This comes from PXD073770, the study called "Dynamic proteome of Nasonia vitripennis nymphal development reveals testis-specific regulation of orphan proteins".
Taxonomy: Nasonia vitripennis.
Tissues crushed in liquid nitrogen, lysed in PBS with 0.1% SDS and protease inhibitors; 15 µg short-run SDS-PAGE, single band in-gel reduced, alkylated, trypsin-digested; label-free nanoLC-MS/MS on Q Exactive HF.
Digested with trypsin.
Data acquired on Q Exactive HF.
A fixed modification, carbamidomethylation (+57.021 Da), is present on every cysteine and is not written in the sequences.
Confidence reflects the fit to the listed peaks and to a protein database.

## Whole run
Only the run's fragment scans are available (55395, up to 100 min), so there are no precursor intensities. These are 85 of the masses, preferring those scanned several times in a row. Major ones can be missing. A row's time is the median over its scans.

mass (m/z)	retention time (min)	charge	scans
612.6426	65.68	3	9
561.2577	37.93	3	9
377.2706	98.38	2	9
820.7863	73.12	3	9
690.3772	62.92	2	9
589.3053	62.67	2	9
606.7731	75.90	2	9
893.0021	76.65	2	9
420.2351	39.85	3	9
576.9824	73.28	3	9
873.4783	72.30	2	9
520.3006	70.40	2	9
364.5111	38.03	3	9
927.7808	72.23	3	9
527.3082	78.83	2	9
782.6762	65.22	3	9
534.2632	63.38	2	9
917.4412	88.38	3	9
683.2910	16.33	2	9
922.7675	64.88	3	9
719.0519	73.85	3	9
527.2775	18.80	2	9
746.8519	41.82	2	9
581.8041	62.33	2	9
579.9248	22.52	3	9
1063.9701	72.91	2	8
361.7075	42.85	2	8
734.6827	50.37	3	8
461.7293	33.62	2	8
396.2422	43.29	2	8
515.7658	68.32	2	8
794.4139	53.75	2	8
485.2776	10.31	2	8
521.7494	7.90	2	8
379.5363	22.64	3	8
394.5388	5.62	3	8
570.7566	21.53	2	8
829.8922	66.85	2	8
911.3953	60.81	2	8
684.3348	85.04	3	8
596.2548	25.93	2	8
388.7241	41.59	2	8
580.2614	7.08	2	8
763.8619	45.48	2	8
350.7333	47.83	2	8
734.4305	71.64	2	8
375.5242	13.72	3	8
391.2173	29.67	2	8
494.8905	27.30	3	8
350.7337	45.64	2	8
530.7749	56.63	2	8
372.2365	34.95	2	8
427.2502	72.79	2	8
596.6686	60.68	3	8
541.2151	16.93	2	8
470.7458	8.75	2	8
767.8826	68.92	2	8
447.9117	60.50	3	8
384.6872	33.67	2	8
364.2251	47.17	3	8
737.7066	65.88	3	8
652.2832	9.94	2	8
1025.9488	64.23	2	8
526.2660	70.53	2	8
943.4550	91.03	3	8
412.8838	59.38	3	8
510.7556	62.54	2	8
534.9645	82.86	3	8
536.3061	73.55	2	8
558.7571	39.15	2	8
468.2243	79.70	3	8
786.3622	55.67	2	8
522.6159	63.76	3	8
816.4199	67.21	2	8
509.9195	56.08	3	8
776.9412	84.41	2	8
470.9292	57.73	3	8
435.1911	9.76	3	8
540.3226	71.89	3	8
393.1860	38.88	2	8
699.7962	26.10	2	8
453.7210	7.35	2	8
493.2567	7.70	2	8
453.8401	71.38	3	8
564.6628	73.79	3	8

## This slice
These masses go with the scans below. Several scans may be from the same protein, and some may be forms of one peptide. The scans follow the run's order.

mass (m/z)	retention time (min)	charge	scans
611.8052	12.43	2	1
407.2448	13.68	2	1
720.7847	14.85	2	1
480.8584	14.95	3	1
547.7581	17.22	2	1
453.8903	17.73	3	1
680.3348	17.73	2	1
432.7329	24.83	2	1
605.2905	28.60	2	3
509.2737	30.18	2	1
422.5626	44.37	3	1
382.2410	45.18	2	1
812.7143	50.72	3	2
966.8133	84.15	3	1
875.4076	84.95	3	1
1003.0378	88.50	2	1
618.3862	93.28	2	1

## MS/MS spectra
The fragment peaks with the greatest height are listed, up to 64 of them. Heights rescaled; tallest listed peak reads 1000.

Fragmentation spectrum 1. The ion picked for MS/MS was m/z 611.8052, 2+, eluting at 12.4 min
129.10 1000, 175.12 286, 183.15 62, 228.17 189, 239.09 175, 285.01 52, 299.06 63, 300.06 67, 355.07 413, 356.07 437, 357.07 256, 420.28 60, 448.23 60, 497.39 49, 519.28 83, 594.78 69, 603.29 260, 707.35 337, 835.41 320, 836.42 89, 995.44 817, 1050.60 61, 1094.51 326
Putative IDs:
1. KVCQSTAICR (99%)
Peak annotations:
175.12 → y_1
228.17 → b_2
448.23 → y_3
519.28 → y_4
603.29 → b_5
707.35 → y_6
835.41 → y_7
995.44 → y_8
1094.51 → y_9

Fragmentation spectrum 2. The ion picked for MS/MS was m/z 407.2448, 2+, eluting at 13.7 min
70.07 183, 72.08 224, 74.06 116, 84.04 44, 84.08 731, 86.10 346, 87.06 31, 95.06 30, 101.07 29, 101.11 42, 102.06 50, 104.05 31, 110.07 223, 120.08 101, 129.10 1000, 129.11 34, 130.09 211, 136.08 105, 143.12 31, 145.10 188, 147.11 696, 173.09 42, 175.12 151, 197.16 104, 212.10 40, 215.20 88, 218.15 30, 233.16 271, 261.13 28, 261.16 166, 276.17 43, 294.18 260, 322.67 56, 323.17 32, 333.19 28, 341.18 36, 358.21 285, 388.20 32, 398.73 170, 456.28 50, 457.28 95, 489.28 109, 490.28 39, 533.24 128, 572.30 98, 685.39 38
Putative IDs:
1. KIDVPNK (99%)
Peak annotations:
70.07 → imm P
72.08 → imm V
84.08 → imm K-NH3
86.10 → imm L/I
87.06 → imm N
101.11 → a_1
129.10 → y_1-H2O
130.09 → y_1-NH3
147.11 → y_1
261.16 → y_2
341.18 → y_3-NH3
358.21 → y_3
398.73 → precursor-NH3 2+
456.28 → b_4
457.28 → y_4
572.30 → y_5
685.39 → y_6

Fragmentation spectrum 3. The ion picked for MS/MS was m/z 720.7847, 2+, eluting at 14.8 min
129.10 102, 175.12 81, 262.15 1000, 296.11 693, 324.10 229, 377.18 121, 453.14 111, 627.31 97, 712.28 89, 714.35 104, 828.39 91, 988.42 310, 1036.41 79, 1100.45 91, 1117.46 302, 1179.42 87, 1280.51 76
Putative IDs:
1. CYECNSHIDSR (99%)
Peak annotations:
175.12 → y_1
262.15 → y_2
296.11 → a_2
324.10 → b_2
377.18 → y_3
453.14 → b_3
627.31 → y_5
712.28 → precursor-NH3 2+
714.35 → y_6
828.39 → y_7
988.42 → y_8
1100.45 → y_9-NH3
1117.46 → y_9
1179.42 → b_9

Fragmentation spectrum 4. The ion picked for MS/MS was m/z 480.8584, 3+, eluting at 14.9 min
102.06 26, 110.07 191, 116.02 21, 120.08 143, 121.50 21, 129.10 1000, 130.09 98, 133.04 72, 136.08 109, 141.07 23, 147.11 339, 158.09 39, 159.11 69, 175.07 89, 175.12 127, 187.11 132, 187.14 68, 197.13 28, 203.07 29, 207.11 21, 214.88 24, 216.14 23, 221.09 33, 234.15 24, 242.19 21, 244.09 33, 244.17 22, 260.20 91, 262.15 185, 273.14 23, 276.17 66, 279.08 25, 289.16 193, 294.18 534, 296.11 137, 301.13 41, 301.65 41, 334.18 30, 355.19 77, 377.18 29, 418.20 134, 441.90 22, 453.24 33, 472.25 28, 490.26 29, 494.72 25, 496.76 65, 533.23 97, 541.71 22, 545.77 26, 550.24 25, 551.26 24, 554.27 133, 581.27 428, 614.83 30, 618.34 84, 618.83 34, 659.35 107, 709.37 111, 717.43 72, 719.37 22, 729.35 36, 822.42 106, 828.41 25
The same neutral mass as scan 3, at another charge and at about the same time. Recurring here: that scan's y_1, y_2 and y_3.
Putative IDs:
1. CYECNSHIDSR (99%)
Peak annotations:
102.06 → imm E
110.07 → imm H
133.04 → a_1
136.08 → imm Y
158.09 → y_1-NH3
175.12 → y_1
262.15 → y_2
296.11 → a_2
377.18 → y_3
472.25 → y_4-H2O
490.26 → y_4
494.72 → y_8 2+
550.24 → y_9-H2O 2+
Apparently also in the isolation window: DSKDSPVKYEGGR, charge 3, m/z 479.90; its peaks: b_2 203.07, y_3 289.16, b_5 533.23, y_5 581.27, y_6 709.37, b_7 729.35

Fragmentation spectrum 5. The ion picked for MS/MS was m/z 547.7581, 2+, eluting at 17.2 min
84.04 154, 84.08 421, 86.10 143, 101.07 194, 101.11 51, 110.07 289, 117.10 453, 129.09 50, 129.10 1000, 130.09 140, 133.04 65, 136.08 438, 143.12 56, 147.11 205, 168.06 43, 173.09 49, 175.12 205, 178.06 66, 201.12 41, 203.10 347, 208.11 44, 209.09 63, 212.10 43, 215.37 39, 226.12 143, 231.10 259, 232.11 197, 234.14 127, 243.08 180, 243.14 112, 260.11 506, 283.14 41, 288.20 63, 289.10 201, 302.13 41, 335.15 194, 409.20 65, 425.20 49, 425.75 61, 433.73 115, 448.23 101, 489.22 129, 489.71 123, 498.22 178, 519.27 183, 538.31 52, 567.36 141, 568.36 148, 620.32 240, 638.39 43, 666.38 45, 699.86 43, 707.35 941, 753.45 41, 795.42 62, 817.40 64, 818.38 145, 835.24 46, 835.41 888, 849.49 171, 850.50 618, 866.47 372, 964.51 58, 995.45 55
Against scan 1, this peptide measures about 128.09 Da lighter. Recurring here: scan 1's y_1, y_3, y_4, y_6 and y_7.
Putative IDs:
1. VCQSTAICR (99%)
Peak annotations:
84.04 → imm Q-NH3
86.10 → imm L/I
101.07 → imm Q
133.04 → imm C(cam)
175.12 → y_1
232.11 → a_2
260.11 → b_2
335.15 → y_2
409.20 → y_7-H2O 2+
448.23 → y_3
489.71 → y_8-NH3 2+
498.22 → y_8 2+
519.27 → y_4
620.32 → y_5
707.35 → y_6
817.40 → y_7-H2O
818.38 → y_7-NH3
835.41 → y_7

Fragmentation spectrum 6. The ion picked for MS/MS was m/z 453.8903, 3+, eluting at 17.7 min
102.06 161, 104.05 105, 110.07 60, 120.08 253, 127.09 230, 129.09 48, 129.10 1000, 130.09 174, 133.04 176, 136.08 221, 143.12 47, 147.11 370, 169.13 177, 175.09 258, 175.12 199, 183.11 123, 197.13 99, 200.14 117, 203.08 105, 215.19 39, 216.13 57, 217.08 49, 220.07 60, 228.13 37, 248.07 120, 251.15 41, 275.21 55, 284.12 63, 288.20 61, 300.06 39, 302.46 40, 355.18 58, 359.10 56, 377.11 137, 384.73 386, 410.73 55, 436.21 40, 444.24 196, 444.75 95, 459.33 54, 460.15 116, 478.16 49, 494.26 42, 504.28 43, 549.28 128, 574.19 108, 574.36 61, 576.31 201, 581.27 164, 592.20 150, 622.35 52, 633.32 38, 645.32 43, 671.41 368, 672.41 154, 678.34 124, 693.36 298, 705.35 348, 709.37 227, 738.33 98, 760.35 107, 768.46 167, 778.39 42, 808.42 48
Putative IDs:
1. CSETNPPDALKK (99%)
Peak annotations:
102.06 → imm E
129.10 → y_1-H2O
130.09 → y_1-NH3
133.04 → a_1
147.11 → y_1
220.07 → a_2
248.07 → b_2
275.21 → y_2
284.12 → internal PDA
359.10 → b_3-H2O
377.11 → b_3
384.73 → y_7 2+
459.33 → y_4
460.15 → b_4-H2O
478.16 → b_4
494.26 → internal PPDAL
574.19 → b_5-H2O
574.36 → y_5
592.20 → b_5
622.35 → internal PPDALK
671.41 → y_6
768.46 → y_7

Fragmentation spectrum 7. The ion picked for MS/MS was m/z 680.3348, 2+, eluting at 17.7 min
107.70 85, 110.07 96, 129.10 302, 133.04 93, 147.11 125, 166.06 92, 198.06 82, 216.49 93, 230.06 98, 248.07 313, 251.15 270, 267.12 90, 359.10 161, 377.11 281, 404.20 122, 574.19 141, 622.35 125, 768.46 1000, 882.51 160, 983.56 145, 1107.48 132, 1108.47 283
The same neutral mass as scan 6, in a different charge state and at about the same time. The peaks in common include scan 6's b_2, b_3, y_1 and y_7.
Putative IDs:
1. CSETNPPDALKK (90%)
Peak annotations:
129.10 → y_1-H2O
133.04 → a_1
147.11 → y_1
230.06 → b_2-H2O
248.07 → b_2
359.10 → b_3-H2O
377.11 → b_3
574.19 → b_5-H2O
622.35 → internal PPDALK
768.46 → y_7
882.51 → y_8
983.56 → y_9

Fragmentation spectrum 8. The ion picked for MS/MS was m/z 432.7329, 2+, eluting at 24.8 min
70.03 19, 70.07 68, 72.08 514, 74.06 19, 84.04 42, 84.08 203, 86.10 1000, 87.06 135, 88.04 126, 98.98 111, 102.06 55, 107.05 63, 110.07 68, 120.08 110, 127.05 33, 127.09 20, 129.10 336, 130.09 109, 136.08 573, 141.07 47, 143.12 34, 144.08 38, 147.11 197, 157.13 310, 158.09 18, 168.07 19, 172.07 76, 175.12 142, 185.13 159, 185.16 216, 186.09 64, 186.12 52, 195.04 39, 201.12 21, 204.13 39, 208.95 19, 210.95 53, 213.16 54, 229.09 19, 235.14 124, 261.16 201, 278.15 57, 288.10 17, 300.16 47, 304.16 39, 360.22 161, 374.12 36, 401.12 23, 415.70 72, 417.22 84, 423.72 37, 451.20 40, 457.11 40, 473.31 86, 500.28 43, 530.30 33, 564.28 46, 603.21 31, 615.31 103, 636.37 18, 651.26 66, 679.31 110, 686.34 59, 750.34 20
Putative IDs:
1. NGGYLVGGK (99%)
Peak annotations:
72.08 → imm V
84.08 → imm K-NH3
86.10 → imm L/I
87.06 → a_1
129.10 → y_1-H2O
130.09 → y_1-NH3
136.08 → imm Y
144.08 → a_2
147.11 → y_1
172.07 → b_2
185.16 → internal LV-CO
186.12 → y_2-H2O
204.13 → y_2
213.16 → internal LV
229.09 → b_3
261.16 → y_3
360.22 → y_4
423.72 → precursor-H2O 2+
473.31 → y_5
636.37 → y_6
Apparently also in the isolation window: LADLM[+15.9949]ER, charge 2, m/z 432.22; its peaks: y_1 175.12, b_2 185.13, b_3 300.16, y_2 304.16, y_3 451.20, y_4 564.28, y_5 679.31, y_6 750.34

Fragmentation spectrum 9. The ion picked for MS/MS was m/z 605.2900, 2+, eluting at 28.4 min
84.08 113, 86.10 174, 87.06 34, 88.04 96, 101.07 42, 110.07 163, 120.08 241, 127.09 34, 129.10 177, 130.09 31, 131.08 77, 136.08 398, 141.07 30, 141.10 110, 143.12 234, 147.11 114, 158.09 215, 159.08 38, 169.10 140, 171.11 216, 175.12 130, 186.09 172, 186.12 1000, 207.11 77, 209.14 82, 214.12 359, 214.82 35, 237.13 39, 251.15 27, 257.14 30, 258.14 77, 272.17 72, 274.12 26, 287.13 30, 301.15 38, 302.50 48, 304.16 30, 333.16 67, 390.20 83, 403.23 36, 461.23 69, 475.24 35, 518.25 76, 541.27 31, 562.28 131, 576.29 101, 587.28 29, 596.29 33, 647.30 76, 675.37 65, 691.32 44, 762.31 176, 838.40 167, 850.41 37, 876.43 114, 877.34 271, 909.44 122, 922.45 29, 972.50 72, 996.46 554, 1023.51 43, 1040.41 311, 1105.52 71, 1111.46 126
Putative IDs:
1. NVSAFETANEK (99%)
Peak annotations:
84.08 → imm K-NH3
87.06 → a_1
120.08 → imm F
129.10 → y_1-H2O
130.09 → y_1-NH3
147.11 → y_1
186.12 → a_2
214.12 → b_2
258.14 → y_2-H2O
287.13 → internal TAN
301.15 → b_3
390.20 → y_3
461.23 → y_4
562.28 → y_5
596.29 → precursor-H2O 2+
691.32 → y_6
838.40 → y_7
909.44 → y_8
996.46 → y_9
Apparently also in the isolation window: VAYDDEDVER, charge 2, m/z 605.76; its peaks: b_2 171.11, y_1 175.12, y_2 304.16, y_3 403.23, y_4 518.25, y_5 647.30, y_8 1040.41, y_9 1111.46

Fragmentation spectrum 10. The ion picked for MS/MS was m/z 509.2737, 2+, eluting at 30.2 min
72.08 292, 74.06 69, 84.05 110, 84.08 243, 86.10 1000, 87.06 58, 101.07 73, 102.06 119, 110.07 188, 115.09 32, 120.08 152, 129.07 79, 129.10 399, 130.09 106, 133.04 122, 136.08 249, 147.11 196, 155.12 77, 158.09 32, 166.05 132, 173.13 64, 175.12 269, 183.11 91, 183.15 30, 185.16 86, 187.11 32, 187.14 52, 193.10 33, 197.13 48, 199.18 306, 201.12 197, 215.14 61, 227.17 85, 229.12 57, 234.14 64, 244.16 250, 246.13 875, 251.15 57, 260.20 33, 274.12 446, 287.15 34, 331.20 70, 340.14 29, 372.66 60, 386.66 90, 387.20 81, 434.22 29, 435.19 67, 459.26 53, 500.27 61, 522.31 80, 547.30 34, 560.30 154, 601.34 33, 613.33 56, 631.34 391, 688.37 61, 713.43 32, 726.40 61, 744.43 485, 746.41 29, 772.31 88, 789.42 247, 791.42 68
Putative IDs:
1. CLIATGASPK (99%)
Peak annotations:
74.06 → imm T
84.08 → imm K-NH3
86.10 → imm L/I
101.07 → internal GA-CO
129.07 → internal GA
129.10 → y_1-H2O
130.09 → y_1-NH3
133.04 → a_1
147.11 → y_1
199.18 → internal LI-CO
227.17 → internal LI
244.16 → y_2
246.13 → a_2
274.12 → b_2
331.20 → y_3
387.20 → b_3
459.26 → y_5
500.27 → precursor-H2O 2+
560.30 → y_6
613.33 → y_7-H2O
631.34 → y_7
744.43 → y_8

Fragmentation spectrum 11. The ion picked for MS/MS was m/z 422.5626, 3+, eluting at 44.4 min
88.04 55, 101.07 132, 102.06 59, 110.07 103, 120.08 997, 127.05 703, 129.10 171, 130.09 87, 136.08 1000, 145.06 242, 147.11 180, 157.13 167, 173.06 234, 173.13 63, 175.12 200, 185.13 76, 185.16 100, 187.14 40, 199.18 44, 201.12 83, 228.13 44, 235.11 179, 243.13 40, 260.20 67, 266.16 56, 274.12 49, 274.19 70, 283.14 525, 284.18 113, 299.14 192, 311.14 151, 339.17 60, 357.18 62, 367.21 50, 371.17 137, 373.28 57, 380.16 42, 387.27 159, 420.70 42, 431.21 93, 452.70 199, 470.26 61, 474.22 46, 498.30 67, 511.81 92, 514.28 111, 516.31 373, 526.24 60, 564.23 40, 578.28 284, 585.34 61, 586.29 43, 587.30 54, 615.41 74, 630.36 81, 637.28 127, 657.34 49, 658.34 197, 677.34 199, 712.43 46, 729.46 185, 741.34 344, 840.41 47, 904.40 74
Putative IDs:
1. TKEDYIELVR (99%)
Peak annotations:
88.04 → imm D
102.06 → imm E
136.08 → imm Y
175.12 → y_1
274.19 → y_2
387.27 → y_3
431.21 → b_7-H2O 2+
474.22 → b_4
498.30 → y_4-H2O
516.31 → y_4
637.28 → b_5

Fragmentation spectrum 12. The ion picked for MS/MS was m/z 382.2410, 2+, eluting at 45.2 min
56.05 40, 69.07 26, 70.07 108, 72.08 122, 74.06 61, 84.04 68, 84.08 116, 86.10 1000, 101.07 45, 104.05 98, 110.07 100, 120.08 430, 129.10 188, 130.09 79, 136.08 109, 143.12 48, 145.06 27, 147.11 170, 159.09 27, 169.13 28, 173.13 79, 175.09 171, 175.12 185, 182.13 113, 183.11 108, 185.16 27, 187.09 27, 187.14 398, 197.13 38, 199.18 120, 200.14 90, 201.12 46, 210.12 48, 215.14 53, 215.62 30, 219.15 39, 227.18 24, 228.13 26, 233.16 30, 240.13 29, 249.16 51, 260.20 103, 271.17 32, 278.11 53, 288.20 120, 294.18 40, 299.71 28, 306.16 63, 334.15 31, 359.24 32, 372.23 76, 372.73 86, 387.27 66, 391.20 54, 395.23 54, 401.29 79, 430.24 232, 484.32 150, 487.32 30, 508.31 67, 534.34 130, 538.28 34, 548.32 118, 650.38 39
Putative IDs: unknown

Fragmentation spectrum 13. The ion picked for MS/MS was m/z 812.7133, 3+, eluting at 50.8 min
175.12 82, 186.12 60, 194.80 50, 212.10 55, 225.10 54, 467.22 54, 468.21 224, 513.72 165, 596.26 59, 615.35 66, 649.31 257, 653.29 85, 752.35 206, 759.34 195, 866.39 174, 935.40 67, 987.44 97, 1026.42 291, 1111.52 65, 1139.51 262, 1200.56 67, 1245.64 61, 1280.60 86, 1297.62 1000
Putative IDs:
1. HSEIEGVNCIPNVEVHDCSLK (99%)
Peak annotations:
212.10 → internal PN
225.10 → b_2
467.22 → b_4
513.72 → b_9 2+
596.26 → b_5
649.31 → y_11 2+
653.29 → b_6
752.35 → b_7
759.34 → y_6
866.39 → b_8
987.44 → y_8
1026.42 → b_9
1111.52 → a_10
1139.51 → b_10
1200.56 → y_10
1280.60 → y_11-NH3
1297.62 → y_11

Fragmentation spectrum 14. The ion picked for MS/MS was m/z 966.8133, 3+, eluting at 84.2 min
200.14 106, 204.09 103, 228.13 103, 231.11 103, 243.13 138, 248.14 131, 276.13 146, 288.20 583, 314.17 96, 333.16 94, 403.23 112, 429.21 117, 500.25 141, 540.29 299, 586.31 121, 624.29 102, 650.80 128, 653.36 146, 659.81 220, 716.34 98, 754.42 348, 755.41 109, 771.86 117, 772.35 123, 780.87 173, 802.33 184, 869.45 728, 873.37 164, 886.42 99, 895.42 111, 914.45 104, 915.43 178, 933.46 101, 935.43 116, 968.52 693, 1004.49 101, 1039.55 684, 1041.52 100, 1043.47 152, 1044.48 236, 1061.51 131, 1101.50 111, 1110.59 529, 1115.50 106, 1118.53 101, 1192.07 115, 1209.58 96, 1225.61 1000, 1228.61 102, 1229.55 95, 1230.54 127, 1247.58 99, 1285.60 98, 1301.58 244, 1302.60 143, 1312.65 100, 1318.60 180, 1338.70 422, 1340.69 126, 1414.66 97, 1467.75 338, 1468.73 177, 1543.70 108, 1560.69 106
Putative IDs:
1. QFGLAGKDDWEALEIDAAVDTIHDLR (99%)
Peak annotations:
243.13 → internal LE
248.14 → a_2
276.13 → b_2
288.20 → y_2
314.17 → internal EAL
333.16 → b_3
403.23 → y_3
429.21 → b_4-NH3
500.25 → b_5-NH3
540.29 → y_4
624.29 → b_11 2+
650.80 → b_12-H2O 2+
659.81 → b_12 2+
716.34 → b_13 2+
754.42 → y_6
771.86 → b_14-H2O 2+
772.35 → b_14-NH3 2+
780.87 → b_14 2+
869.45 → y_7
915.43 → b_9-NH3
968.52 → y_8
1039.55 → y_9
1041.52 → y_18 2+
1101.50 → b_10-NH3
1110.59 → y_10
1118.53 → b_10
1225.61 → y_11
1229.55 → b_11-H2O
1230.54 → b_11-NH3
1247.58 → b_11
1301.58 → b_12-NH3
1318.60 → b_12
1338.70 → y_12
1414.66 → b_13-NH3
1467.75 → y_13
1543.70 → b_14-NH3

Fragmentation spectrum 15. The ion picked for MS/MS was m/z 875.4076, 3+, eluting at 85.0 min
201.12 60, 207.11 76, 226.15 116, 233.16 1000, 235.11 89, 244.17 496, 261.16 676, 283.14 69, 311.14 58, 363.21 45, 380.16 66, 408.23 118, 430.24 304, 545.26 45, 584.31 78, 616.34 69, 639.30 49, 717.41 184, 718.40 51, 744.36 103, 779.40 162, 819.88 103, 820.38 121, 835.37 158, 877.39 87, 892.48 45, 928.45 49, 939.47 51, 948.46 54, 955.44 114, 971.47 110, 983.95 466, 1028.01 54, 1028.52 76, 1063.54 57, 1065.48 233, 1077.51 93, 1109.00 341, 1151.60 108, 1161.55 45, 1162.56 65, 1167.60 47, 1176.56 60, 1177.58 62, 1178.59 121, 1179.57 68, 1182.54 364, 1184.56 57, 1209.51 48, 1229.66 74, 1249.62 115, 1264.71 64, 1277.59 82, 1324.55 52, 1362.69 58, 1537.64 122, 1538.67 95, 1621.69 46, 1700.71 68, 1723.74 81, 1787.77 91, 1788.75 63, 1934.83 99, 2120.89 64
Putative IDs:
1. FLFSYGGVDFVDDRFDQADWPK (99%)
Peak annotations:
207.11 → y_3-NH3 2+
226.15 → y_2-H2O
233.16 → a_2
235.11 → internal FS
244.17 → y_2
261.16 → b_2
408.23 → b_3
430.24 → y_3
545.26 → y_4
639.30 → y_10 2+
744.36 → y_6
819.88 → y_13 2+
820.38 → y_13 2+ iso1
877.39 → y_14 2+
955.44 → y_16 2+
983.95 → y_17 2+
1065.48 → y_18 2+
1109.00 → y_19 2+
1162.56 → y_9
1182.54 → y_20 2+
1277.59 → y_10
Apparently also in the isolation window: GIINWGKPVADILADGNLYIQEAR, charge 3, m/z 876.14; its peaks: y_5 616.34, y_6 779.40, y_11 1249.62, y_12 1362.69

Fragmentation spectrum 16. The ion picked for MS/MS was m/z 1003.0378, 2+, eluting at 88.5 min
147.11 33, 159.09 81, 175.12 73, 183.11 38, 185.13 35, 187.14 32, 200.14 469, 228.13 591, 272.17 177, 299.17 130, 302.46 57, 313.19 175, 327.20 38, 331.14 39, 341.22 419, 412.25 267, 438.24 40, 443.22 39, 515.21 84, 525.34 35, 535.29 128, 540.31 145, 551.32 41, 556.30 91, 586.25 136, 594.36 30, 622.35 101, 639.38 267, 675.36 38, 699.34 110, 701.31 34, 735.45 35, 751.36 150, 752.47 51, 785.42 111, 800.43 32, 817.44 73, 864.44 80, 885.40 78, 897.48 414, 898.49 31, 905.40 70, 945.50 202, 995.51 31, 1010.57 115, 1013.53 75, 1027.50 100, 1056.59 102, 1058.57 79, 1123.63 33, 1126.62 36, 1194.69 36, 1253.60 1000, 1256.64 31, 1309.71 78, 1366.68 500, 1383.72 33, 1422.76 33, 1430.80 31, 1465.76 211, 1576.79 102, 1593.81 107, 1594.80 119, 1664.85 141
Putative IDs:
1. NILAQVLPEYLSEWTTK (99%)
Peak annotations:
147.11 → y_1
159.09 → imm W
185.13 → internal LA
200.14 → a_2
228.13 → b_2
299.17 → internal AQV
313.19 → internal LAQ
341.22 → b_3
412.25 → b_4
535.29 → y_4
540.31 → b_5
622.35 → b_6-NH3
639.38 → b_6
751.36 → y_6
864.44 → y_7
1027.50 → y_8
1253.60 → y_10
1366.68 → y_11
1465.76 → y_12
1576.79 → y_13-NH3
1593.81 → y_13
1594.80 → y_13 iso1
1664.85 → y_14

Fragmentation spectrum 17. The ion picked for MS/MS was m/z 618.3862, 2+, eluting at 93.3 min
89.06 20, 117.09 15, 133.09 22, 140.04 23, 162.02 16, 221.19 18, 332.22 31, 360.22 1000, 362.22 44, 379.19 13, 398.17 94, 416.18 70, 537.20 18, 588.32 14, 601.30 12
Putative IDs: no peptide assigned

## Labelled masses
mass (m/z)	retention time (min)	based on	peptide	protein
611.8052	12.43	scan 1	KVCQSTAICR	glutathione transferase (A0A7M7H2A7)
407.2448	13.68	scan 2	KIDVPNK	Apoptosis-inducing factor 1, mitochondrial (A0A7M7GBC5)
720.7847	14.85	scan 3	CYECNSHIDSR	Protein sleepless (A0A7M6UV42)
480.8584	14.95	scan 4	CYECNSHIDSR	Protein sleepless (A0A7M6UV42)
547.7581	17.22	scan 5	VCQSTAICR	glutathione transferase (A0A7M7H2A7)
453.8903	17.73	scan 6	CSETNPPDALKK	Protein sleepless (A0A7M6UV42)
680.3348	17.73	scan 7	CSETNPPDALKK	Protein sleepless (A0A7M6UV42)
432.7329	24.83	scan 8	NGGYLVGGK	glutathione transferase (A0A7M7H2A7)
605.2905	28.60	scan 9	NVSAFETANEK	Apoptosis-inducing factor 1, mitochondrial (A0A7M7GBC5)
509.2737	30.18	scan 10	CLIATGASPK	Apoptosis-inducing factor 1, mitochondrial (A0A7M7GBC5)
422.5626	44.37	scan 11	TKEDYIELVR	Apoptosis-inducing factor 1, mitochondrial (A0A7M7GBC5)
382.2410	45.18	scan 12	no label	-
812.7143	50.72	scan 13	HSEIEGVNCIPNVEVHDCSLK	Apoptosis-inducing factor 1, mitochondrial (A0A7M7GBC5)
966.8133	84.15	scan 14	QFGLAGKDDWEALEIDAAVDTIHDLR	glutathione transferase (A0A7M7H2A7)
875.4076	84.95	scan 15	FLFSYGGVDFVDDRFDQADWPK	glutathione transferase (A0A7M7H2A7)
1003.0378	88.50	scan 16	NILAQVLPEYLSEWTTK	Apoptosis-inducing factor 1, mitochondrial (A0A7M7GBC5)
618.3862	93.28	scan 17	no label	-

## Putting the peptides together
- Scans 1, 5, 8, 14 and 15: 5 peptides of glutathione transferase (100117248, A0A7M7H2A7). These scans cover residues 20-41, 60-69, 74-99 and 139-147 of its 202 residues.
- Scans 2, 9, 10, 11, 13 and 16: 6 peptides of Apoptosis-inducing factor 1, mitochondrial (A0A7M7GBC5). These scans cover residues 313-319, 334-354, 364-373 and 418-455 of its 712 residues.
- Scans 3, 4, 6 and 7: 2 peptides of Protein sleepless (A0A7M6UV42). These scans cover residues 25-47 of its 143 residues.